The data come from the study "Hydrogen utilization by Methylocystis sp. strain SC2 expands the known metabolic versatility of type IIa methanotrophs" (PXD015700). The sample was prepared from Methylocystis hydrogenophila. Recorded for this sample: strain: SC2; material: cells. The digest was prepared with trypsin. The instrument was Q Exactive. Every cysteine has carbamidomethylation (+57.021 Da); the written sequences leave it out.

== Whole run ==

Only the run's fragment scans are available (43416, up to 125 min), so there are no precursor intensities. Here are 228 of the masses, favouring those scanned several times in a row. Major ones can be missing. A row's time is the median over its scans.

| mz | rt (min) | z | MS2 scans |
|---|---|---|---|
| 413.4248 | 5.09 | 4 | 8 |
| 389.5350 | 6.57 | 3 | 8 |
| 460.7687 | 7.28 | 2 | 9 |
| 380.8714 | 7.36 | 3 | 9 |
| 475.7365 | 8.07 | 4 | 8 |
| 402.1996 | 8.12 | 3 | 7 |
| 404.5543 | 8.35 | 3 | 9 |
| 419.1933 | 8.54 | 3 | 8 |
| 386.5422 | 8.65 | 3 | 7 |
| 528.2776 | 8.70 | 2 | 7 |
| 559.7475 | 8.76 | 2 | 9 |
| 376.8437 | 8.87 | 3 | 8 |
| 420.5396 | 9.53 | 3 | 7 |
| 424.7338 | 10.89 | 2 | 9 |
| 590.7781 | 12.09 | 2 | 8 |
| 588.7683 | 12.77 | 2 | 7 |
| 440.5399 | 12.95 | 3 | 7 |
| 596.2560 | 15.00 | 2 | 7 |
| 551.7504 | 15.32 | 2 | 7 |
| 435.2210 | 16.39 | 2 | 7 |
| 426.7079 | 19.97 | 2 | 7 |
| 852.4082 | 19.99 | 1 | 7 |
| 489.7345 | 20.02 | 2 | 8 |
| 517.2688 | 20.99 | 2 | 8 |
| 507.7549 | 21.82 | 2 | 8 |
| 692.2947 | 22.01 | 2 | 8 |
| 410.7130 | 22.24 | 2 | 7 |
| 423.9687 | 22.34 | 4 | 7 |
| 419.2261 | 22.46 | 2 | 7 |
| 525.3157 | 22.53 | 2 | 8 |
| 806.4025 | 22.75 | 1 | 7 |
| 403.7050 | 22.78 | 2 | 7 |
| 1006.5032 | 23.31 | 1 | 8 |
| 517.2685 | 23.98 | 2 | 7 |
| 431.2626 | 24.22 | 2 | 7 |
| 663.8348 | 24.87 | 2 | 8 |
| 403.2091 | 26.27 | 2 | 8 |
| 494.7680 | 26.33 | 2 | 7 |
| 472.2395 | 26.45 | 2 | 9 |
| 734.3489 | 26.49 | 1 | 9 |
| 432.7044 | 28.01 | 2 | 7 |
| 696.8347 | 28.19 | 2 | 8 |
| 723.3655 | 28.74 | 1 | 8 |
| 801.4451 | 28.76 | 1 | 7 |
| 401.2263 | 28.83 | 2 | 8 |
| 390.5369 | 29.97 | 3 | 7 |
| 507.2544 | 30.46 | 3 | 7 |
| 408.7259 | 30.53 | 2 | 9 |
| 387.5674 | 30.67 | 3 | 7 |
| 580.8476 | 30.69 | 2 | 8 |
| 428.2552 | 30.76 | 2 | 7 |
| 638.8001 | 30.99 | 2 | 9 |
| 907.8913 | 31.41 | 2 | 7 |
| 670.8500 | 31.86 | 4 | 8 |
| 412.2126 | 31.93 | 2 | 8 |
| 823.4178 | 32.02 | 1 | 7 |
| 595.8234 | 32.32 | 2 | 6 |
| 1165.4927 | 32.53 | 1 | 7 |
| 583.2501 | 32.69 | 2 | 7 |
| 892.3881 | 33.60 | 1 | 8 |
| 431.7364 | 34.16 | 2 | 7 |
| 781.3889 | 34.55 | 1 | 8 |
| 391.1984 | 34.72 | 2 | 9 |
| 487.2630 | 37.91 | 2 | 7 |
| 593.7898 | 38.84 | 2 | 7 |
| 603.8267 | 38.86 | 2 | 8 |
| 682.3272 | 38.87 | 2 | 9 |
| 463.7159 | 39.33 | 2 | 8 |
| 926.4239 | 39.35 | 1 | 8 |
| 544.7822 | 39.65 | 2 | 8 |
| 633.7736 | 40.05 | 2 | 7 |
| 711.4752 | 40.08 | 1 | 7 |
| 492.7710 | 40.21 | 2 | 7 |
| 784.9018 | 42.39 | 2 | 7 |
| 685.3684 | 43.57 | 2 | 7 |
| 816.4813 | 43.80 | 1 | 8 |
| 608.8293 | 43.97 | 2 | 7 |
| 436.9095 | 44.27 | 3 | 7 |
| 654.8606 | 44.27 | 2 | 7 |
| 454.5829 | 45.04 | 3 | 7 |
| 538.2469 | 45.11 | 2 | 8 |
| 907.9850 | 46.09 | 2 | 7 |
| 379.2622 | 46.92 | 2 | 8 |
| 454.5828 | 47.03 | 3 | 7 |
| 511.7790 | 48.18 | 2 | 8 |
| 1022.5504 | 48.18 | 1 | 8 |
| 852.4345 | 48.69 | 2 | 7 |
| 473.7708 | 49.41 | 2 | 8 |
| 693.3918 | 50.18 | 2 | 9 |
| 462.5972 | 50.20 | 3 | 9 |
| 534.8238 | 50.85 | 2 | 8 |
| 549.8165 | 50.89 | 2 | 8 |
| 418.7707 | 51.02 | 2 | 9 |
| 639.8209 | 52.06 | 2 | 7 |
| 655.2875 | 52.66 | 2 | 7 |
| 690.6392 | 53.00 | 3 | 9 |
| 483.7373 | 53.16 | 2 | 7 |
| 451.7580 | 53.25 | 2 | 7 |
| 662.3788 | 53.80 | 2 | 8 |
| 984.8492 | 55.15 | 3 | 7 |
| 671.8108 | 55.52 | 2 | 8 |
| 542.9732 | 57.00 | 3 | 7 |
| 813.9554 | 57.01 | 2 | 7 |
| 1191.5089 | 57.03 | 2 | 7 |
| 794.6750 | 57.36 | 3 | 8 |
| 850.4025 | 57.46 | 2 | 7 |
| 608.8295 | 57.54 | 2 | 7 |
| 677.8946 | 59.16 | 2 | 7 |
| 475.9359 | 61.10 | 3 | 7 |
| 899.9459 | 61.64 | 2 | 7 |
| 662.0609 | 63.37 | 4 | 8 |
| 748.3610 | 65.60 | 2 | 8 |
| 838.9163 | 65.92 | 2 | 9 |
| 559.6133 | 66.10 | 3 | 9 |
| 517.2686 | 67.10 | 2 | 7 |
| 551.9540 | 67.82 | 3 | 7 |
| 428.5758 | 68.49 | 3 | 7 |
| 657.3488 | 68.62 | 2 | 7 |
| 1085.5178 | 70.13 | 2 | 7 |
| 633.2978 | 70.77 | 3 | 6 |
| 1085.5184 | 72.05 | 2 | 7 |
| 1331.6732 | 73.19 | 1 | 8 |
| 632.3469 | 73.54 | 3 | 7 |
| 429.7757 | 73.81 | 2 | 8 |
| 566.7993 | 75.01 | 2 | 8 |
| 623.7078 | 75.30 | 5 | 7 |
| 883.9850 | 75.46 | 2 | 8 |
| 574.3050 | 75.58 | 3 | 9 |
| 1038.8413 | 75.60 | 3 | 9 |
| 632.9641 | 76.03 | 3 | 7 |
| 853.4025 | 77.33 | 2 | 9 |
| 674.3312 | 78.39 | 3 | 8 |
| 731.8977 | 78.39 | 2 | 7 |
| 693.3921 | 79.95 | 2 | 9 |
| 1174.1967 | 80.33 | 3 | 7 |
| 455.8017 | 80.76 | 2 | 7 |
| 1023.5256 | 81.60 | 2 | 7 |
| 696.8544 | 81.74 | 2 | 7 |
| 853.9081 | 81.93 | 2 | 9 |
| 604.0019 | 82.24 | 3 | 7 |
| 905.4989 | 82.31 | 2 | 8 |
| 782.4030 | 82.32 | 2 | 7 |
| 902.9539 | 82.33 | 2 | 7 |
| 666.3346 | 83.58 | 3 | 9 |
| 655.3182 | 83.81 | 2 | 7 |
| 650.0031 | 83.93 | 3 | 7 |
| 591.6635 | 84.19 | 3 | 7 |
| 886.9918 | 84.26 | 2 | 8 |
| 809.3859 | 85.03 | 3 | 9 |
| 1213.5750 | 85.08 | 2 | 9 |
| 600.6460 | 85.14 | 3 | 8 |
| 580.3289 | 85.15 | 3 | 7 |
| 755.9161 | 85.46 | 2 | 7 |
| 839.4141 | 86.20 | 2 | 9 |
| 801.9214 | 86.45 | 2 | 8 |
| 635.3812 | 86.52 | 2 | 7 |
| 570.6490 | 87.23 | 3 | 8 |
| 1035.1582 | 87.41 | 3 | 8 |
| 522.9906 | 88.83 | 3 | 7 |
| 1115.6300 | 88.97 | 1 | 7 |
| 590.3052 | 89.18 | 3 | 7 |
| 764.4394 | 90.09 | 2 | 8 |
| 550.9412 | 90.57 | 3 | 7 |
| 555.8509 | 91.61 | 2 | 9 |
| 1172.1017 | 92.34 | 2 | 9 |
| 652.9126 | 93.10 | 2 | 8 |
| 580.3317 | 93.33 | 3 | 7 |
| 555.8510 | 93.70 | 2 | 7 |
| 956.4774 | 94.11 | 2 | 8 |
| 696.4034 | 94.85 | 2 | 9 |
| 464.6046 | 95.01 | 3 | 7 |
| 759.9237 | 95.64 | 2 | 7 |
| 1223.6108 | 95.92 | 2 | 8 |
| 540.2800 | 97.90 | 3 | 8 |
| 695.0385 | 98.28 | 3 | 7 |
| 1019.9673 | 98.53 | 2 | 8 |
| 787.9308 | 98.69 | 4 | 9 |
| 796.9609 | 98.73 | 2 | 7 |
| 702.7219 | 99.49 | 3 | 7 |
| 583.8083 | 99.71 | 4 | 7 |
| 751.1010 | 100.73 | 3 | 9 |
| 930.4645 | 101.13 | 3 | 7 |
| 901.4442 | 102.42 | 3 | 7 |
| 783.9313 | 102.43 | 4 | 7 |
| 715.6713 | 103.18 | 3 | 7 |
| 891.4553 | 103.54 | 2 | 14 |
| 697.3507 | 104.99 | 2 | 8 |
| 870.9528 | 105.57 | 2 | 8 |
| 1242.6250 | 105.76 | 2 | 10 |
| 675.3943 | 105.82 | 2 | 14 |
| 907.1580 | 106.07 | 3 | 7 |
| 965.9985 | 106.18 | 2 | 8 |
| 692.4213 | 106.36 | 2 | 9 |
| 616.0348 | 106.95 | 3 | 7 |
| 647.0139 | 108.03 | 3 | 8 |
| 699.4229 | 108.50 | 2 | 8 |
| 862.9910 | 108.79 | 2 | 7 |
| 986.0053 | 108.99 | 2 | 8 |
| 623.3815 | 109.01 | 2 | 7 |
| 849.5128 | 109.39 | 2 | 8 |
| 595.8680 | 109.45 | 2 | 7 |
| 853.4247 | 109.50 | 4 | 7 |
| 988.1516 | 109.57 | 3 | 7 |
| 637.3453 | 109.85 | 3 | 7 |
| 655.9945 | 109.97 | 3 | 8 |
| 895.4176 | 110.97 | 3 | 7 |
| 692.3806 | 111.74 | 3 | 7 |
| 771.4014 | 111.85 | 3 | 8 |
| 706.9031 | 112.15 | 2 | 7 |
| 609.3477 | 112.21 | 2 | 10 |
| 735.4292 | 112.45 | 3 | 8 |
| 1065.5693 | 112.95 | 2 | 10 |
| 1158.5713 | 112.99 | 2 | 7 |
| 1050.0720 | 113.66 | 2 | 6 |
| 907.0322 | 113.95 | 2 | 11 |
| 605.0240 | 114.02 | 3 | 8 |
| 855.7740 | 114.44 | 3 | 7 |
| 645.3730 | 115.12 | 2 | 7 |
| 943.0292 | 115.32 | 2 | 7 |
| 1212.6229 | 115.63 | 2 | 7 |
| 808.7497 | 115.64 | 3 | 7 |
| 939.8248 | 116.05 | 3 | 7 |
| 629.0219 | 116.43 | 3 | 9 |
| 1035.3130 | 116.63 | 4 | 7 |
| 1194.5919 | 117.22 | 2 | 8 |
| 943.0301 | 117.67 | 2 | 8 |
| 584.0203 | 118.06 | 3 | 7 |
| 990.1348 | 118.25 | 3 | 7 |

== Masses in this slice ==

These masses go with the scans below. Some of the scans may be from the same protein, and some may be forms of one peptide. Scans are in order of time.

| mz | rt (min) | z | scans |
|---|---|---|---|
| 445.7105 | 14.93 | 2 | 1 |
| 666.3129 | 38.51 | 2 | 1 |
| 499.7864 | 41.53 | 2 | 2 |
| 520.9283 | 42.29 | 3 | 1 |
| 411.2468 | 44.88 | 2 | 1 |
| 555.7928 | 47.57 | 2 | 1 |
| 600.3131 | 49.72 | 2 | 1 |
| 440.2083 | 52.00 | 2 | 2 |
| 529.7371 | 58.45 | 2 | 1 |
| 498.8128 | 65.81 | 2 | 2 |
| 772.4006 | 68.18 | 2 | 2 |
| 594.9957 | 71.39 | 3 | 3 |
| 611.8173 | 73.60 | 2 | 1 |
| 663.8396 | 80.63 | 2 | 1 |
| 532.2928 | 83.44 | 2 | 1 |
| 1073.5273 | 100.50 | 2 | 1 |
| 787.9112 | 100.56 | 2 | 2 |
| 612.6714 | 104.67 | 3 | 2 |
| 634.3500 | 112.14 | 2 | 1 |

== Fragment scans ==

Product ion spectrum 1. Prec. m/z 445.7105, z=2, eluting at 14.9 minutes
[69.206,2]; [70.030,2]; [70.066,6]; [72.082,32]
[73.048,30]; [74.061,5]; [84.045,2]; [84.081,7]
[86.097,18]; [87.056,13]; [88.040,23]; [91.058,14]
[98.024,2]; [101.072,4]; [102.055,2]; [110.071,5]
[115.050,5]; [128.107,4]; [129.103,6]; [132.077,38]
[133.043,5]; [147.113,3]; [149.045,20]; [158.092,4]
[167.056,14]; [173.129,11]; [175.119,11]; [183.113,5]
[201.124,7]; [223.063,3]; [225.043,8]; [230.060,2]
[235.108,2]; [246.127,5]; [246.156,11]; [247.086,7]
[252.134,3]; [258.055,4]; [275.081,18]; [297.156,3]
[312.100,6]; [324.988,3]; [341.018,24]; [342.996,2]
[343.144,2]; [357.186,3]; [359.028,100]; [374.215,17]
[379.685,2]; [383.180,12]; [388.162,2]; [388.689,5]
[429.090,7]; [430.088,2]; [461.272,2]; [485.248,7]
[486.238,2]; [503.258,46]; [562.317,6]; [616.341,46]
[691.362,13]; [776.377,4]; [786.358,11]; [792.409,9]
Annotation: 84.045 = imm E-H2O | 86.097 = imm L/I | 87.056 = a1 | 101.072 = imm Q | 102.055 = imm E | 133.043 = imm C(cam) | 158.092 = y1-NH3 | 175.119 = y1 | 246.156 = y2 | 247.086 = a2 | 252.134 = y4++ | 258.055 = b2-NH3 | 275.081 = b2 | 357.186 = y3-NH3 | 374.215 = y3 | 379.685 = y6-H2O++ | 388.162 = b3 | 388.689 = y6++ | 485.248 = y4-H2O | 503.258 = y4 | 616.341 = y5 | 776.377 = y6
Plausible peptides:
1. NCLEQAR 0.99

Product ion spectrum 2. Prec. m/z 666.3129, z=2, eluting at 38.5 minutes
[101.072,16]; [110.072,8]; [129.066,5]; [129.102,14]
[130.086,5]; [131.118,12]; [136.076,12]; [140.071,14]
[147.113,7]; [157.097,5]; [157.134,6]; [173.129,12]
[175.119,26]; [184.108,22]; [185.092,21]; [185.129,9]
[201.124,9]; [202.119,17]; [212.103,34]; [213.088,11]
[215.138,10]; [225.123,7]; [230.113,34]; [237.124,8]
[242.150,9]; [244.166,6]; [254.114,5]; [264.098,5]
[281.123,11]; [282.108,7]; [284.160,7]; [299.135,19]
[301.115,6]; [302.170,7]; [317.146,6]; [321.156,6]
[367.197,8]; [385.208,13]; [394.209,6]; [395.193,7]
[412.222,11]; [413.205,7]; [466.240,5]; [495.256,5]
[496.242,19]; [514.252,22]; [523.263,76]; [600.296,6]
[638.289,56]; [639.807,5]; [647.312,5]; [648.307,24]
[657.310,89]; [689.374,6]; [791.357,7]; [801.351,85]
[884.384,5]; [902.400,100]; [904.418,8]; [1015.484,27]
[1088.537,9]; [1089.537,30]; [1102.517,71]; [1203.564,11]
Annotation: 101.072 = a1 | 129.066 = int(GA) | 136.076 = imm Y | 173.129 = int(SL-CO) | 175.119 = y1 | 201.124 = int(SL) | 202.119 = a2 | 212.103 = b2-H2O | 213.088 = b2-NH3 | 215.138 = int(LT) | 230.113 = b2 | 284.160 = int(TSL-H2O) | 299.135 = b3-H2O | 301.115 = int(DGGA) | 302.170 = int(TSL) | 317.146 = b3 | 321.156 = y2-NH3 | 412.222 = b4-H2O | 413.205 = b4-NH3 | 466.240 = y4 | 514.252 = b5-NH3 | 523.263 = y5 | 638.289 = y6 | 657.310 = prec-H2O++ | 791.357 = b7-H2O | 801.351 = y7 | 884.384 = y8-H2O | 902.400 = y8 | 1015.484 = y9 | 1102.517 = y10 | 1203.564 = y11
Plausible peptides:
1. QTSLTYDGGAYR 0.99

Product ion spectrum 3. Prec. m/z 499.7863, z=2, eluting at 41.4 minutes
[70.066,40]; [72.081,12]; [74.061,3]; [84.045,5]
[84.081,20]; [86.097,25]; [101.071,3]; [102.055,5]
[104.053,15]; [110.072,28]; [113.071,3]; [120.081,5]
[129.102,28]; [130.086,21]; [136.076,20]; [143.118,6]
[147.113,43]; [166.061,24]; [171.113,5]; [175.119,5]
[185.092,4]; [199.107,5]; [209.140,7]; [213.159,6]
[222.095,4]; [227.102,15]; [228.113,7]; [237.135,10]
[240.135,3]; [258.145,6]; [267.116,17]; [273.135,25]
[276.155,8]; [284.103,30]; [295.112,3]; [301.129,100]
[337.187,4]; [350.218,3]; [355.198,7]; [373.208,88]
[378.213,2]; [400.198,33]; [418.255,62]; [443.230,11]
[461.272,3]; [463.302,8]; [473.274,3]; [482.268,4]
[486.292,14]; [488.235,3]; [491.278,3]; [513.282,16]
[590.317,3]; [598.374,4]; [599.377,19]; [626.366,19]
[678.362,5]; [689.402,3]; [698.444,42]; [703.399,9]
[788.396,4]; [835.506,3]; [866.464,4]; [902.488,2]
Annotation: 70.066 = imm P | 72.081 = imm V | 84.045 = imm E-H2O | 84.081 = imm K-NH3 | 86.097 = imm L/I | 102.055 = imm E | 110.072 = imm H | 129.102 = y1-H2O | 130.086 = y1-NH3 | 136.076 = imm Y | 147.113 = y1 | 199.107 = int(PE-CO) | 209.140 = int(HV-CO) | 213.159 = int(VL) | 227.102 = int(PE) | 237.135 = int(HV) | 258.145 = y2-H2O | 273.135 = a2 | 276.155 = y2 | 301.129 = b2 | 350.218 = int(HVL) | 355.198 = y3-H2O | 373.208 = y3 | 400.198 = b3 | 418.255 = y7++ | 463.302 = int(HVLL) | 486.292 = y4 | 491.278 = prec-NH3++ | 513.282 = b4 | 598.374 = a5 | 599.377 = y5 | 626.366 = b5 | 698.444 = y6 | 835.506 = y7
Plausible peptides:
1. YHVLLPEK 0.99

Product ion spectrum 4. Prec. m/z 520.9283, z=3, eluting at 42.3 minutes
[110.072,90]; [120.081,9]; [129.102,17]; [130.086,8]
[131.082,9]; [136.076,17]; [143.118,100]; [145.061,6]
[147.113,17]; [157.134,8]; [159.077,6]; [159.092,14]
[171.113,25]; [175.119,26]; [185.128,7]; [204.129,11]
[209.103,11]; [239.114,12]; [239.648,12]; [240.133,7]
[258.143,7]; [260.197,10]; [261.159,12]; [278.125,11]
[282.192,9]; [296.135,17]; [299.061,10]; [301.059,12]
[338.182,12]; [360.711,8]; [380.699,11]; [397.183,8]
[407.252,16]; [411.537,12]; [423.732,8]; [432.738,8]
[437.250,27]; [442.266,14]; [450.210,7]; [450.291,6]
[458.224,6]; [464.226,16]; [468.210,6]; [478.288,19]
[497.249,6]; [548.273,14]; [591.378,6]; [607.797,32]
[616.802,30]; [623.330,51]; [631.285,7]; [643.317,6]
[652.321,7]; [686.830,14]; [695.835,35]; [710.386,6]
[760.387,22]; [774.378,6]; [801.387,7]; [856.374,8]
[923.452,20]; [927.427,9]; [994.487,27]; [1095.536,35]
Annotation: 110.072 = imm H | 131.082 = int(SA-CO) | 136.076 = imm Y | 143.118 = a2 | 159.077 = int(SA) | 159.092 = imm W | 171.113 = b2 | 175.119 = y1 | 209.103 = int(AH) | 239.114 = int(HT) | 240.133 = b3-H2O | 258.143 = b3 | 278.125 = int(SAH-H2O) | 296.135 = int(SAH) | 338.182 = y2 | 380.699 = y5++ | 397.183 = int(SAHT) | 437.250 = y3 | 464.226 = y11+++ | 497.249 = y12+++ | 548.273 = y8++ | 607.797 = y9-H2O++ | 616.802 = y9++ | 623.330 = y4 | 643.317 = y10-H2O++ | 652.321 = y10++ | 686.830 = y11-H2O++ | 695.835 = y11++ | 760.387 = y5 | 801.387 = b8 | 923.452 = y6 | 994.487 = y7 | 1095.536 = y8
Plausible peptides:
1. AVSAHTAYHWVYR 0.99

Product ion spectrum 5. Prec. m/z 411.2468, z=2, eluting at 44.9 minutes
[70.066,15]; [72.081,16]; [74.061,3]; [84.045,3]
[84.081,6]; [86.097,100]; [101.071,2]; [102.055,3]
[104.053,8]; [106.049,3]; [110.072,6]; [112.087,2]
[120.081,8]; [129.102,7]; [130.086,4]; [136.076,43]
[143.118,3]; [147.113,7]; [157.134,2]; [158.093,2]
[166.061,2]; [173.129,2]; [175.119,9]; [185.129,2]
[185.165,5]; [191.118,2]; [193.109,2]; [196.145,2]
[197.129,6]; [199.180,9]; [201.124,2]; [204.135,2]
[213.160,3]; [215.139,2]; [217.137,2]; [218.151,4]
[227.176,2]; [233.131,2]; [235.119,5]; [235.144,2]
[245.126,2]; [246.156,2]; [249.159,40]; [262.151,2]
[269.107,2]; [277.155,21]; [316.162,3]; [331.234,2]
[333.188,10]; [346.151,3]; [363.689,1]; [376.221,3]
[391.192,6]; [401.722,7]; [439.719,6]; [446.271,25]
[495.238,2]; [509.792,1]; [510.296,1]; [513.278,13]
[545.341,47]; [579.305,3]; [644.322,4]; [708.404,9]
Annotation: 72.081 = imm V | 86.097 = imm L/I | 112.087 = imm R-NH3 | 136.076 = imm Y | 157.134 = int(LA-CO) | 158.093 = y1-NH3 | 175.119 = y1 | 185.129 = int(LA) | 185.165 = int(VL-CO) | 213.160 = int(VL) | 245.126 = y2-NH3 | 249.159 = a2 | 262.151 = y2 | 277.155 = b2 | 316.162 = y3-NH3 | 333.188 = y3 | 376.221 = b3 | 446.271 = y4 | 545.341 = y5 | 708.404 = y6
Plausible peptides:
1. LYVLASR 0.99

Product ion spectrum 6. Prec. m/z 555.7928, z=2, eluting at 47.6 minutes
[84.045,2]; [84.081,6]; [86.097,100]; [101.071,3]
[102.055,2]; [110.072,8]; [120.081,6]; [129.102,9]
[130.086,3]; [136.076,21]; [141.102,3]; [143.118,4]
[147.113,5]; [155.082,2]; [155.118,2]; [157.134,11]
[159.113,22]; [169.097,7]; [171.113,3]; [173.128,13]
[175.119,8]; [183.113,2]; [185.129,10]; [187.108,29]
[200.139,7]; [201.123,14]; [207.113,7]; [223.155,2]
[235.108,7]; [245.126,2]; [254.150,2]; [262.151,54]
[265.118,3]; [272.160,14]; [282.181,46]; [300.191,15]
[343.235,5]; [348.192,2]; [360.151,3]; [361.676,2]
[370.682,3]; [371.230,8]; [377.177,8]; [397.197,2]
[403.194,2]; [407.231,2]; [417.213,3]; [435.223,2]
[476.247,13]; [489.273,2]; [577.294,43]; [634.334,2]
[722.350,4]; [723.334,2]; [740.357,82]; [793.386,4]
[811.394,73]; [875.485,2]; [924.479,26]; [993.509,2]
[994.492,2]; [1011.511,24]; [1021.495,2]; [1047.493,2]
Annotation: 86.097 = imm L/I | 136.076 = imm Y | 157.134 = int(LA-CO) | 159.113 = a2 | 169.097 = b2-H2O | 173.128 = int(SL-CO) | 175.119 = y1 | 183.113 = int(SL-H2O) | 185.129 = int(LA) | 187.108 = b2 | 201.123 = int(SL) | 207.113 = int(AY-CO) | 235.108 = int(AY) | 245.126 = y2-NH3 | 254.150 = int(SLA-H2O) | 262.151 = y2 | 265.118 = int(YT) | 272.160 = int(SLA) | 282.181 = b3-H2O | 300.191 = b3 | 343.235 = a4 | 348.192 = int(LAY) | 360.151 = y3-NH3 | 361.676 = y6-H2O++ | 370.682 = y6++ | 371.230 = b4 | 377.177 = y3 | 397.197 = y7-H2O++ | 435.223 = int(SLAY) | 476.247 = y4 | 577.294 = y5 | 722.350 = y6-H2O | 723.334 = y6-NH3 | 740.357 = y6 | 793.386 = y7-H2O | 811.394 = y7 | 924.479 = y8 | 993.509 = y9-H2O | 994.492 = y9-NH3 | 1011.511 = y9
Plausible peptides:
1. VSLAYTVDSR 0.99

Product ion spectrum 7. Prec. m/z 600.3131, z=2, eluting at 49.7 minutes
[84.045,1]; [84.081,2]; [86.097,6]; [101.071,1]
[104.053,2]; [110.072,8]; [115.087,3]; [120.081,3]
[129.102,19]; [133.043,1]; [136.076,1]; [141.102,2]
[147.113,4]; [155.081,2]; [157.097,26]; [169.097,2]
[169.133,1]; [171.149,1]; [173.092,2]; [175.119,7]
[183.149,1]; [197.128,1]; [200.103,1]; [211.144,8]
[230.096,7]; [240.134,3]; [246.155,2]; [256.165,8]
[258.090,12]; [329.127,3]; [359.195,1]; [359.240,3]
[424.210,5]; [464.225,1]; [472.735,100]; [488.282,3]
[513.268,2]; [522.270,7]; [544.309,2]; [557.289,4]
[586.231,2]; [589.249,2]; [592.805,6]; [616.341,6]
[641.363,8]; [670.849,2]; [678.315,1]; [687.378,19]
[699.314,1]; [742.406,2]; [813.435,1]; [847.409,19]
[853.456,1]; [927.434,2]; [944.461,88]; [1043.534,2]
Annotation: 84.045 = imm E-H2O | 86.097 = imm L/I | 101.071 = imm Q | 129.102 = a2 | 133.043 = imm C(cam) | 157.097 = b2 | 169.133 = int(VP-CO) | 175.119 = y1 | 197.128 = int(VP) | 200.103 = int(AQ) | 230.096 = int(PC-CO) | 246.155 = y2 | 256.165 = b3 | 258.090 = int(PC) | 329.127 = int(PCA) | 359.240 = y3 | 424.210 = y7++ | 464.225 = y8-NH3++ | 472.735 = y8++ | 488.282 = y4 | 513.268 = y9-H2O++ | 522.270 = y9++ | 586.231 = int(PCAQE) | 616.341 = y5 | 687.378 = y6 | 699.314 = int(PCAQEL) | 847.409 = y7 | 927.434 = y8-NH3 | 944.461 = y8 | 1043.534 = y9
Plausible peptides:
1. GVVPCAQELAR 0.99

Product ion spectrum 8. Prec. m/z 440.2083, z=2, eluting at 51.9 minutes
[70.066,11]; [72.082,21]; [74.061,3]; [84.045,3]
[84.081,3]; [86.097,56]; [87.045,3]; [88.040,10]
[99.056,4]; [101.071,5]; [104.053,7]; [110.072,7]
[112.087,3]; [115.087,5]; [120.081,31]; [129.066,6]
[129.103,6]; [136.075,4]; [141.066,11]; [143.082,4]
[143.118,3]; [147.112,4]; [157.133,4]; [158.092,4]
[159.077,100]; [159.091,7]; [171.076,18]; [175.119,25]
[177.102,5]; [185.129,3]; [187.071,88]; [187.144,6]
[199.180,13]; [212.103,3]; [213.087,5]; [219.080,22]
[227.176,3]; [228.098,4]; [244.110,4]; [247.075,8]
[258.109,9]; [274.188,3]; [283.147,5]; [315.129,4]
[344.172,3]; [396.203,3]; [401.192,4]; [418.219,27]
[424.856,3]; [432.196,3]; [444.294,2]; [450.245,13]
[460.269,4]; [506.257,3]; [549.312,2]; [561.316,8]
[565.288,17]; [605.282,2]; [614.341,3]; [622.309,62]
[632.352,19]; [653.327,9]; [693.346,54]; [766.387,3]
Annotation: 88.040 = a1 | 101.071 = int(AG-CO) | 112.087 = imm R-NH3 | 115.087 = int(AA-CO) | 120.081 = imm F | 129.066 = int(AG) | 143.082 = int(AA) | 158.092 = y1-NH3 | 159.077 = a2 | 159.091 = imm W | 175.119 = y1 | 187.071 = b2 | 244.110 = int(GW) | 258.109 = b3 | 283.147 = y4++ | 315.129 = b4 | 344.172 = y2-NH3 | 401.192 = y3-NH3 | 418.219 = y3 | 565.288 = y4 | 605.282 = y5-NH3 | 622.309 = y5 | 693.346 = y6
Plausible peptides:
1. DAAGFGWR 0.98

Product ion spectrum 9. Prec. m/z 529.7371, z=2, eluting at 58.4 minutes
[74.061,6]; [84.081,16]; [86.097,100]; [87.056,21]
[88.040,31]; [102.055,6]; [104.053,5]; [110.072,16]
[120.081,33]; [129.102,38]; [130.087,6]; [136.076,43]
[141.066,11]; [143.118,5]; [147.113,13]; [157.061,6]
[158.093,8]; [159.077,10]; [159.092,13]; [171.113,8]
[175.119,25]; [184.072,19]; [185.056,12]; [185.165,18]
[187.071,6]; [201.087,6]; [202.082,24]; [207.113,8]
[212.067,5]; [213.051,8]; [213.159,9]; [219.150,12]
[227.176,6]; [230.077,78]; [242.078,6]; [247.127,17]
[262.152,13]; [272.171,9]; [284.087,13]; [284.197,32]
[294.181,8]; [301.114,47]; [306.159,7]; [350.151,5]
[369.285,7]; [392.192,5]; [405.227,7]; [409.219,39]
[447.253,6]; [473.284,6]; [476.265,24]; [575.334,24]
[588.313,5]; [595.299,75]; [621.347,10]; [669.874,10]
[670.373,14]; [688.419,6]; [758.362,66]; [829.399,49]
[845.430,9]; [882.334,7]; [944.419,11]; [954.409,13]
Annotation: 87.056 = a1 | 88.040 = imm D | 120.081 = imm F | 136.076 = imm Y | 158.093 = y1-NH3 | 159.077 = int(DA-CO) | 159.092 = imm W | 175.119 = y1 | 187.071 = int(DA) | 202.082 = a2 | 212.067 = b2-H2O | 213.051 = b2-NH3 | 230.077 = b2 | 262.152 = y2 | 284.087 = b3-NH3 | 301.114 = b3 | 350.151 = int(YW) | 392.192 = y3-NH3 | 409.219 = y3 | 595.299 = y4 | 758.362 = y5 | 829.399 = y6 | 944.419 = y7
Plausible peptides:
1. NDAYWFSR 0.99

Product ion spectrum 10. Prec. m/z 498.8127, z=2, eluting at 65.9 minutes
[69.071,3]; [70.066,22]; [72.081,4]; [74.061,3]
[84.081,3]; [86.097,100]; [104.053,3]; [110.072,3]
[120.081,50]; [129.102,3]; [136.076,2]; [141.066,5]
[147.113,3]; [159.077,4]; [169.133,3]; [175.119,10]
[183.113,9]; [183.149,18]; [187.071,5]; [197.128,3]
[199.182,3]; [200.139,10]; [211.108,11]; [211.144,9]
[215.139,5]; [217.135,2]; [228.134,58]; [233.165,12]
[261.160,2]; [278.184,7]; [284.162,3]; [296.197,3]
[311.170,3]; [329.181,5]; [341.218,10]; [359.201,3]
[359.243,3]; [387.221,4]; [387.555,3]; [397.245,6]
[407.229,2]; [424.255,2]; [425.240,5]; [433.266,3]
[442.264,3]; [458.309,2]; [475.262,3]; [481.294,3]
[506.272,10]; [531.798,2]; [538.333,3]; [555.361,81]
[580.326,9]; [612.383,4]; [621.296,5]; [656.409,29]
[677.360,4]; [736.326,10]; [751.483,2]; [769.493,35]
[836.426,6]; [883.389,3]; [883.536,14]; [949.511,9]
Annotation: 70.066 = imm P | 72.081 = imm V | 74.061 = imm T | 86.097 = imm L/I | 169.133 = int(PV-CO) | 175.119 = y1 | 197.128 = int(PV) | 200.139 = a2 | 211.108 = b2-NH3 | 215.139 = int(LT) | 228.134 = b2 | 278.184 = y5++ | 311.170 = int(NLT-H2O) | 329.181 = int(NLT) | 341.218 = b3 | 359.243 = y3 | 424.255 = b4-H2O | 425.240 = b4-NH3 | 433.266 = y8-H2O++ | 442.264 = b4 | 458.309 = y4 | 538.333 = y5-NH3 | 555.361 = y5 | 656.409 = y6 | 751.483 = y7-H2O | 769.493 = y7 | 883.536 = y8
Plausible peptides:
1. INLTPVAIR 0.99

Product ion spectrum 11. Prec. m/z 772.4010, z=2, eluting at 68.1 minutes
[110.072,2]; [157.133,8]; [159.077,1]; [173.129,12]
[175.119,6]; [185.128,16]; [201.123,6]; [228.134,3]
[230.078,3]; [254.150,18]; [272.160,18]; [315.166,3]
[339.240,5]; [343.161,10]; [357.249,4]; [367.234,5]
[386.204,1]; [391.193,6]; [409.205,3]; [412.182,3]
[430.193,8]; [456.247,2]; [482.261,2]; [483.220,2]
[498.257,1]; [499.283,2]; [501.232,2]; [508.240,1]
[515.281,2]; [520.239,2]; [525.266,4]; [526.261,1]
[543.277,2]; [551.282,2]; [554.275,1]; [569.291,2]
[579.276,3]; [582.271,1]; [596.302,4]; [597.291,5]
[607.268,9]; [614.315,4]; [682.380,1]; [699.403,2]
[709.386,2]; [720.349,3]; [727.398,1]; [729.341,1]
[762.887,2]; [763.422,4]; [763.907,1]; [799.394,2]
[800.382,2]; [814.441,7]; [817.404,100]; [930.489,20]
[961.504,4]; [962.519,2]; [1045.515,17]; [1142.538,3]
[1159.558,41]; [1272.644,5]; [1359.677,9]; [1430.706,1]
Annotation: 157.133 = a2 | 159.077 = int(AS) | 173.129 = int(SI-CO) | 175.119 = y1 | 185.128 = b2 | 201.123 = int(SI) | 228.134 = int(IN) | 230.078 = int(ND) | 254.150 = b3-H2O | 272.160 = b3 | 315.166 = int(SIN) | 343.161 = int(IND) | 367.234 = b4-H2O | 386.204 = int(ASIN) | 391.193 = y3 | 409.205 = y7++ | 430.193 = int(SIND) | 456.247 = int(INDL) | 482.261 = b5-NH3 | 499.283 = b5 | 520.239 = y4 | 596.302 = b6-H2O | 597.291 = b6-NH3 | 607.268 = y5 | 614.315 = b6 | 699.403 = a7 | 709.386 = b7-H2O | 720.349 = y6 | 727.398 = b7 | 799.394 = y7-H2O | 800.382 = y7-NH3 | 817.404 = y7 | 930.489 = y8 | 1045.515 = y9 | 1142.538 = y10-NH3 | 1159.558 = y10 | 1272.644 = y11 | 1359.677 = y12 | 1430.706 = y13
Plausible peptides:
1. LASINDLPISESER 0.99

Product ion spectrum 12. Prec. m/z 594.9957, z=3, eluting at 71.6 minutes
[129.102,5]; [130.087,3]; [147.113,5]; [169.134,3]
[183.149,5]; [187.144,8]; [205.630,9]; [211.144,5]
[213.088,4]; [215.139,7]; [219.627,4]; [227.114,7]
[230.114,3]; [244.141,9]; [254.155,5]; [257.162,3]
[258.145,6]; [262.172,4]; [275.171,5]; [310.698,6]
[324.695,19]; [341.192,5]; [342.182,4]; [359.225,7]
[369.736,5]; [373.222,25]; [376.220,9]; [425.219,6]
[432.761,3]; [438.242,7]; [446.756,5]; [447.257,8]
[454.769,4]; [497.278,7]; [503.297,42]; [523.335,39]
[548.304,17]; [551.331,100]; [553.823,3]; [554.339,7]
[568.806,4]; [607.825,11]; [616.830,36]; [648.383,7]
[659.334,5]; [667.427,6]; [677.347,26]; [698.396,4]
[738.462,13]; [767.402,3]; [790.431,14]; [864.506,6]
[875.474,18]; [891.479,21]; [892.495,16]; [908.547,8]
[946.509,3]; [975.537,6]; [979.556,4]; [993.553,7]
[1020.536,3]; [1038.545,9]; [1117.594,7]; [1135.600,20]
Annotation: 129.102 = y1-H2O | 130.087 = y1-NH3 | 147.113 = y1 | 183.149 = int(PL-CO) | 187.144 = int(TL-CO) | 211.144 = int(PL) | 215.139 = int(TL) | 219.627 = b4++ | 227.114 = b2-NH3 | 230.114 = int(TQ) | 244.141 = b2 | 257.162 = y2-H2O | 258.145 = y2-NH3 | 275.171 = y2 | 324.695 = b6++ | 341.192 = b3 | 342.182 = int(PPF) | 373.222 = b7++ | 376.220 = y3 | 438.242 = b4 | 446.756 = b8++ | 447.257 = y4 | 497.278 = b9++ | 523.335 = a5 | 548.304 = y5 | 551.331 = b5 | 553.823 = b10++ | 607.825 = y11-H2O++ | 616.830 = y11++ | 648.383 = b6 | 659.334 = y6-H2O | 677.347 = y6 | 790.431 = y7 | 875.474 = b8-NH3 | 891.479 = y8 | 975.537 = b9-H2O | 993.553 = b9 | 1020.536 = y9-H2O | 1038.545 = y9 | 1117.594 = y10-H2O | 1135.600 = y10
Plausible peptides:
1. SRPPLPPFTLETATQK 0.99
Probable co-eluting peptide: RNVAIIAVAPVGNYAVR (3+), giving 554.339 = b5 | 667.427 = b6 | 738.462 = b7 | 946.509 = y9

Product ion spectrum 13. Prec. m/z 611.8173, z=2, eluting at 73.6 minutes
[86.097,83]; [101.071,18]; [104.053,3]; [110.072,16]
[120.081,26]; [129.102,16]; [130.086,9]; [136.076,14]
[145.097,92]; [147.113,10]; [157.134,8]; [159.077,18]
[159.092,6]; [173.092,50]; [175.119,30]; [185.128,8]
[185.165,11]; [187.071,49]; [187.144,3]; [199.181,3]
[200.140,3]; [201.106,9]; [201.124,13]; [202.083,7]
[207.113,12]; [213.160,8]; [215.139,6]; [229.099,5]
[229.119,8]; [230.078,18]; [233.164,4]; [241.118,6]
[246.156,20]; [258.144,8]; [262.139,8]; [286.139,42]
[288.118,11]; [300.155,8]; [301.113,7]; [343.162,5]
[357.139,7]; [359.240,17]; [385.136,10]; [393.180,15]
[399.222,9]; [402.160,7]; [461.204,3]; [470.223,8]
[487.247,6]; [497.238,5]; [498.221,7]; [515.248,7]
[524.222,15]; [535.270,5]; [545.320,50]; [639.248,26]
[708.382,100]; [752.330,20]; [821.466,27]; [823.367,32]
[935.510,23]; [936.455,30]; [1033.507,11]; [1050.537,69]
Annotation: 86.097 = imm L/I | 136.076 = imm Y | 145.097 = a2 | 157.134 = int(LA-CO) | 159.077 = int(AD-CO) | 159.092 = imm W | 173.092 = b2 | 175.119 = y1 | 185.128 = int(LA) | 187.071 = int(AD) | 202.083 = int(DN-CO) | 230.078 = int(DN) | 246.156 = y2 | 288.118 = b3 | 301.113 = int(ADN) | 343.162 = int(DNL) | 359.240 = y3 | 385.136 = b4-NH3 | 402.160 = b4 | 487.247 = a5 | 497.238 = b5-H2O | 498.221 = b5-NH3 | 515.248 = b5 | 545.320 = y4 | 708.382 = y5 | 821.466 = y6 | 935.510 = y7 | 1033.507 = y8-NH3 | 1050.537 = y8
Plausible peptides:
1. TADNLYWLAR 0.90

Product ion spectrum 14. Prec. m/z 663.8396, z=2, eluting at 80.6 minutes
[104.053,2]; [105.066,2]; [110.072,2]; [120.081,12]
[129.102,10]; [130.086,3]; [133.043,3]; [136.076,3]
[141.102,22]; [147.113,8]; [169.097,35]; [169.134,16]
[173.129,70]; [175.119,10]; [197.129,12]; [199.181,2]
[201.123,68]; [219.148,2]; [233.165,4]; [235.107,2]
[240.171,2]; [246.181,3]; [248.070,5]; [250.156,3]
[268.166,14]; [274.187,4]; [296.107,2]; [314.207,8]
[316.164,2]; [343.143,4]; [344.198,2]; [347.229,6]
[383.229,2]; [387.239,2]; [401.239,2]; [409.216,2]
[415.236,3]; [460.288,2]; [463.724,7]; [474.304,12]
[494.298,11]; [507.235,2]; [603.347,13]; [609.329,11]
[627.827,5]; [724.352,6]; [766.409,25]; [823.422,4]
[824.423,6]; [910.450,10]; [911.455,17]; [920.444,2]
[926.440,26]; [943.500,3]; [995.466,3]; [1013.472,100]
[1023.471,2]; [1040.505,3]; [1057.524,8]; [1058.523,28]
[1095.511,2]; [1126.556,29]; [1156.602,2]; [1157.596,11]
Annotation: 133.043 = imm C(cam) | 136.076 = imm Y | 173.129 = a2 | 175.119 = y1 | 201.123 = b2 | 248.070 = int(SC) | 274.187 = y2 | 314.207 = b3 | 383.229 = b4-H2O | 401.239 = b4 | 463.724 = y7++ | 474.304 = y4 | 507.235 = y8++ | 603.347 = y5 | 766.409 = y6 | 926.440 = y7 | 995.466 = y8-H2O | 1013.472 = y8 | 1126.556 = y9
Plausible peptides:
1. SLISCYESIVR 0.99

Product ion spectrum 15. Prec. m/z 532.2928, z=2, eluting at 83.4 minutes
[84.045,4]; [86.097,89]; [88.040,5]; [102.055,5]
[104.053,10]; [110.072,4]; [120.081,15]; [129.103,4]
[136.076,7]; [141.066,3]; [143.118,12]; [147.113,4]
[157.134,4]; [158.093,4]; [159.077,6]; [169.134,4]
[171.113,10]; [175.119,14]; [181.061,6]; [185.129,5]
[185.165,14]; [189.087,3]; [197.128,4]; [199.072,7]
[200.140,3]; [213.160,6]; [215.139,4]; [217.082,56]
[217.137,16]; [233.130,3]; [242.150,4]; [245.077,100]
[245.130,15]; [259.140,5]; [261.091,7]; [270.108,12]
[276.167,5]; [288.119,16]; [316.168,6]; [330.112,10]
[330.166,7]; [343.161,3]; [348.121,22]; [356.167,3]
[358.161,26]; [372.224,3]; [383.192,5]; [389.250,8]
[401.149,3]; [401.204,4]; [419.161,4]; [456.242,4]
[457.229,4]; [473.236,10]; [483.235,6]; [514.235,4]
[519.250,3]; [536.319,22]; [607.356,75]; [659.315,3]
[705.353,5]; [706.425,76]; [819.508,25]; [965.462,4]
Annotation: 84.045 = imm E-H2O | 86.097 = imm L/I | 88.040 = a1 | 102.055 = imm E | 120.081 = imm F | 143.118 = int(VA-CO) | 158.093 = y1-NH3 | 171.113 = int(VA) | 175.119 = y1 | 185.165 = int(IV-CO) | 197.128 = int(LT-H2O) | 213.160 = int(IV) | 215.139 = int(LT) | 217.082 = a2 | 245.077 = b2 | 259.140 = y2-NH3 | 276.167 = y2 | 330.166 = a3 | 358.161 = b3 | 372.224 = y3-NH3 | 389.250 = y3 | 457.229 = b4 | 536.319 = y4 | 607.356 = y5 | 706.425 = y6 | 819.508 = y7
Plausible peptides:
1. DEIVAFLTR 0.99

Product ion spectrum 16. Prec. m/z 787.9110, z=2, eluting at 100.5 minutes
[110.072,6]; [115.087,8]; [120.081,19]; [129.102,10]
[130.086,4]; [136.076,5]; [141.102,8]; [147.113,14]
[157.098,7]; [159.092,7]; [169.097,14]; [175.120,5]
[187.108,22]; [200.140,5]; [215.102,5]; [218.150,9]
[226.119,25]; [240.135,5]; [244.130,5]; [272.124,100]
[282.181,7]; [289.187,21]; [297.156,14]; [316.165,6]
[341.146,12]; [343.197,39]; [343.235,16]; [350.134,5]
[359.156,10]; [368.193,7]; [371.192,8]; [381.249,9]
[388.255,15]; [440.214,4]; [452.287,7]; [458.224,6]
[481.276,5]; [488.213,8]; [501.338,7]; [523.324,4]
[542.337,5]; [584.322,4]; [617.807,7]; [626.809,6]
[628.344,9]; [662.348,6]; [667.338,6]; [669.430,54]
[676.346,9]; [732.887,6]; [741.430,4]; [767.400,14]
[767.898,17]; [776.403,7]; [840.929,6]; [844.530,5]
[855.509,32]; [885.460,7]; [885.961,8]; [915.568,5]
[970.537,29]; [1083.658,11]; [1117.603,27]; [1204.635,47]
Annotation: 120.081 = imm F | 129.102 = a2 | 130.086 = y1-NH3 | 141.102 = int(PA-CO) | 147.113 = y1 | 157.098 = b2 | 159.092 = imm W | 169.097 = int(PA) | 187.108 = int(VS) | 200.140 = y2-H2O | 215.102 = int(DV) | 218.150 = y2 | 244.130 = a3 | 272.124 = b3 | 282.181 = int(PAL) | 289.187 = y3 | 343.197 = a4 | 350.134 = int(SFD) | 359.156 = int(GDVS) | 371.192 = b4 | 381.249 = int(PALV) | 388.255 = y4 | 440.214 = b5-H2O | 452.287 = int(PALVA) | 458.224 = b5 | 501.338 = y5 | 523.324 = int(PALVAA) | 669.430 = y7 | 855.509 = y8 | 970.537 = y9 | 1117.603 = y10 | 1204.635 = y11
Plausible peptides:
1. VGDVSFDWPALVAAK 0.99

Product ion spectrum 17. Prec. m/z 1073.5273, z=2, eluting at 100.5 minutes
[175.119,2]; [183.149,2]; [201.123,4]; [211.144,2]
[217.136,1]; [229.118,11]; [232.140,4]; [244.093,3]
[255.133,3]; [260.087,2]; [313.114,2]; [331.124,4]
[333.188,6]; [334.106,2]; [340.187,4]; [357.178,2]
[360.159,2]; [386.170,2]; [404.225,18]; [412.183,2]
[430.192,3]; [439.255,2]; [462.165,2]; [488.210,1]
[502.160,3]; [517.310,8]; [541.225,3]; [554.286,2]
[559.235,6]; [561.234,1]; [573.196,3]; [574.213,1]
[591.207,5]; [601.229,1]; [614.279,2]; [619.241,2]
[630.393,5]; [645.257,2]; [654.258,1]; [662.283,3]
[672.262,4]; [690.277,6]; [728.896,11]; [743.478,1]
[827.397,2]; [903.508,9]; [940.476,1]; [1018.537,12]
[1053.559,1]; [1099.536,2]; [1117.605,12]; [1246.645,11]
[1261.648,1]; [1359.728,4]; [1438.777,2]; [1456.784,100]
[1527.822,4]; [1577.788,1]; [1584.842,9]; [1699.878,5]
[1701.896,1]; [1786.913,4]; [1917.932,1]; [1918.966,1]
Annotation: 175.119 = y1 | 183.149 = int(PL-CO) | 201.123 = a2 | 211.144 = int(PL) | 229.118 = b2 | 232.140 = y2 | 244.093 = int(DGA) | 260.087 = int(SDG) | 331.124 = int(SDGA) | 333.188 = y3 | 334.106 = int(MSD) | 340.187 = int(PLE) | 360.159 = b3 | 404.225 = y4 | 439.255 = int(PLEV) | 517.310 = y5 | 554.286 = int(PLEVD) | 601.229 = b6-H2O | 619.241 = b6 | 630.393 = y6 | 662.283 = a7 | 672.262 = b7-H2O | 690.277 = b7 | 728.896 = y13++ | 743.478 = y7 | 903.508 = y8 | 1018.537 = y9 | 1117.605 = y10 | 1246.645 = y11 | 1359.728 = y12 | 1438.777 = y13-H2O | 1456.784 = y13 | 1527.822 = y14 | 1584.842 = y15 | 1699.878 = y16 | 1786.913 = y17 | 1917.932 = y18
Plausible peptides:
1. VEMSDGAPLEVDCLLIATGR 0.99

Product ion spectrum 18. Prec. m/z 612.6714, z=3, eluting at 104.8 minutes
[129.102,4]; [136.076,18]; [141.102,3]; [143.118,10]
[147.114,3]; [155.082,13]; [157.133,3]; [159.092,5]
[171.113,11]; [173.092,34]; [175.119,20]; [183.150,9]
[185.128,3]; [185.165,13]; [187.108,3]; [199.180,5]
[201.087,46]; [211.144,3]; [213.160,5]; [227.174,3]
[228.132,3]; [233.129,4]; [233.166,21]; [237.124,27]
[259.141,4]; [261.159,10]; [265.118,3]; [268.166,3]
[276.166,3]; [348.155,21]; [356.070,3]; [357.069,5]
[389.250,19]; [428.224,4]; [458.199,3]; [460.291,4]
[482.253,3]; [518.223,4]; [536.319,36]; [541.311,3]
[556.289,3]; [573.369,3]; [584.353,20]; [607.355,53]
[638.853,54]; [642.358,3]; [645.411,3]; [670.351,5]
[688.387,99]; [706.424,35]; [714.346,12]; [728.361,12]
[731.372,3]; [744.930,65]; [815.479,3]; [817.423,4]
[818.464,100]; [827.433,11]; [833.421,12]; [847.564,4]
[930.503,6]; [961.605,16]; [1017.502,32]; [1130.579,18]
Against scan 15, the neutral mass is about 772.42 Da heavier. Recurring here: that scan's y1, y2, y3, y4, y5 and y6. Shifted by that mass: that scan's b2 to 1017.502 (b9 here), b3 to 1130.579 (b10 here).
Annotation: 143.118 = int(VA-CO) | 171.113 = int(VA) | 173.092 = a2 | 175.119 = y1 | 185.165 = int(LV-CO) | 201.087 = b2 | 213.160 = int(LV) | 233.166 = int(FL-CO) | 259.141 = y2-NH3 | 261.159 = int(FL) | 276.166 = y2 | 348.155 = b3 | 389.250 = y3 | 428.224 = int(VGRD) | 458.199 = int(GRDE) | 536.319 = y4 | 607.355 = y5 | 638.853 = y11++ | 688.387 = y12++ | 706.424 = y6 | 744.930 = y13++ | 818.464 = y14++ | 1017.502 = b9 | 1130.579 = b10
Plausible peptides:
1. AEFLVGRDEIVAFLTR 0.99

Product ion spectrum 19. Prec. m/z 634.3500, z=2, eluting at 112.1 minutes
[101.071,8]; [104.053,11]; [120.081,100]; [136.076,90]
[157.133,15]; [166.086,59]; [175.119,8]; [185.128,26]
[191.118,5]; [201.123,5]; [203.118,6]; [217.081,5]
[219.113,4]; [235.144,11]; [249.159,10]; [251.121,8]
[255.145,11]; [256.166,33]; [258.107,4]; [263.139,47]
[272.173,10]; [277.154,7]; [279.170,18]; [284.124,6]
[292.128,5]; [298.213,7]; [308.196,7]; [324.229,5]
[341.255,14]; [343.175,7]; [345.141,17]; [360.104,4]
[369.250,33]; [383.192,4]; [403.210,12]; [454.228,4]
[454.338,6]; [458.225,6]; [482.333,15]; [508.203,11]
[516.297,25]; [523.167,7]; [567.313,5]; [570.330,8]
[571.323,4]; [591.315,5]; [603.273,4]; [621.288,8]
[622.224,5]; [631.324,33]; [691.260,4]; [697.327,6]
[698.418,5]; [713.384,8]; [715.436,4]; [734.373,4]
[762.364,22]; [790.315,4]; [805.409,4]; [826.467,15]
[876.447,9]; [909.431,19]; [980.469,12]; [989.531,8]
Annotation: 101.071 = imm Q | 120.081 = imm F | 136.076 = imm Y | 157.133 = a2 | 166.086 = y1 | 185.128 = b2 | 201.123 = int(IS) | 217.081 = int(SE) | 249.159 = int(YL-CO) | 256.166 = b3 | 258.107 = int(EQ) | 277.154 = int(YL) | 279.170 = y2 | 292.128 = int(QY) | 298.213 = int(ALI) | 341.255 = a4 | 345.141 = int(SEQ) | 369.250 = b4 | 454.338 = a5 | 458.225 = int(ISEQ) | 482.333 = b5 | 508.203 = int(SEQY) | 826.467 = b8 | 989.531 = b9
Plausible peptides:
1. LAALISEQYLF 0.98

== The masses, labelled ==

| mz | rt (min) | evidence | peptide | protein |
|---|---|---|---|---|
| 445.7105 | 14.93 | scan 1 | NCLEQAR | Alpha-E domain-containing protein (A0ABX6EG92) |
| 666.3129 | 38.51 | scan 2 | QTSLTYDGGAYR | Alpha-E domain-containing protein (A0ABX6EG92) |
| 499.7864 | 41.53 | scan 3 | YHVLLPEK | Alpha-E domain-containing protein (A0ABX6EG92) |
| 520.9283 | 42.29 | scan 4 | AVSAHTAYHWVYR | Alpha-E domain-containing protein (A0ABX6EG92) |
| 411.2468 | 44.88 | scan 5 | LYVLASR | gor |
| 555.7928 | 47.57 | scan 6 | VSLAYTVDSR | Nuclear transport factor 2 family protein (A0A3G8M7D7) |
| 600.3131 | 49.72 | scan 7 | GVVPCAQELAR | Alpha-E domain-containing protein (A0ABX6EG92) |
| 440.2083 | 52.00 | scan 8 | DAAGFGWR | gor |
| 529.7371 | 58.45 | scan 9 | NDAYWFSR | Alpha-E domain-containing protein (A0ABX6EG92) |
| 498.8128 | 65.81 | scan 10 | INLTPVAIR | gor |
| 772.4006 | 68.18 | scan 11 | LASINDLPISESER | Nuclear transport factor 2 family protein (A0A3G8M7D7) |
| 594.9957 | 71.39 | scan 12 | SRPPLPPFTLETATQK | Nuclear transport factor 2 family protein (A0A3G8M7D7) |
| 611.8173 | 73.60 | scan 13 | TADNLYWLAR | Alpha-E domain-containing protein (A0ABX6EG92) |
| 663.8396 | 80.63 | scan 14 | SLISCYESIVR | Alpha-E domain-containing protein (A0ABX6EG92) |
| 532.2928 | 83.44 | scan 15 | DEIVAFLTR | Nuclear transport factor 2 family protein (A0A3G8M7D7) |
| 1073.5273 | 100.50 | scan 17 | VEMSDGAPLEVDCLLIATGR | gor |
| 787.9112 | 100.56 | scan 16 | VGDVSFDWPALVAAK | gor |
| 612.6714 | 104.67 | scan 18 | AEFLVGRDEIVAFLTR | Nuclear transport factor 2 family protein (A0A3G8M7D7) |
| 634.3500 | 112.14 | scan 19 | LAALISEQYLF | Alpha-E domain-containing protein (A0ABX6EG92) |

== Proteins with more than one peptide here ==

- Scans 1, 2, 3, 4, 7, 9, 13, 14 and 19: 9 peptides of Alpha-E domain-containing protein (F7D13_05975, A0ABX6EG92, Methylocystis rosea). These scans cover residues 5-14, 87-93, 125-135, 142-153, 158-165, 184-191, 209-221, 242-252 and 305-315 of its 315 residues.
- Scans 5, 8, 10, 16 and 17: 5 peptides of Glutathione reductase (gor, A0A3G8M6D7, Methylocystis rosea). These scans cover residues 52-58, 65-87, 244-263 and 308-316 of its 457 residues.
- Scans 6, 11, 12, 15 and 18: 5 peptides of Nuclear transport factor 2 family protein (EHO51_14820, A0A3G8M7D7, Methylocystis rosea). These scans cover residues 14-29, 45-54, 59-74 and 132-145 of its 166 residues.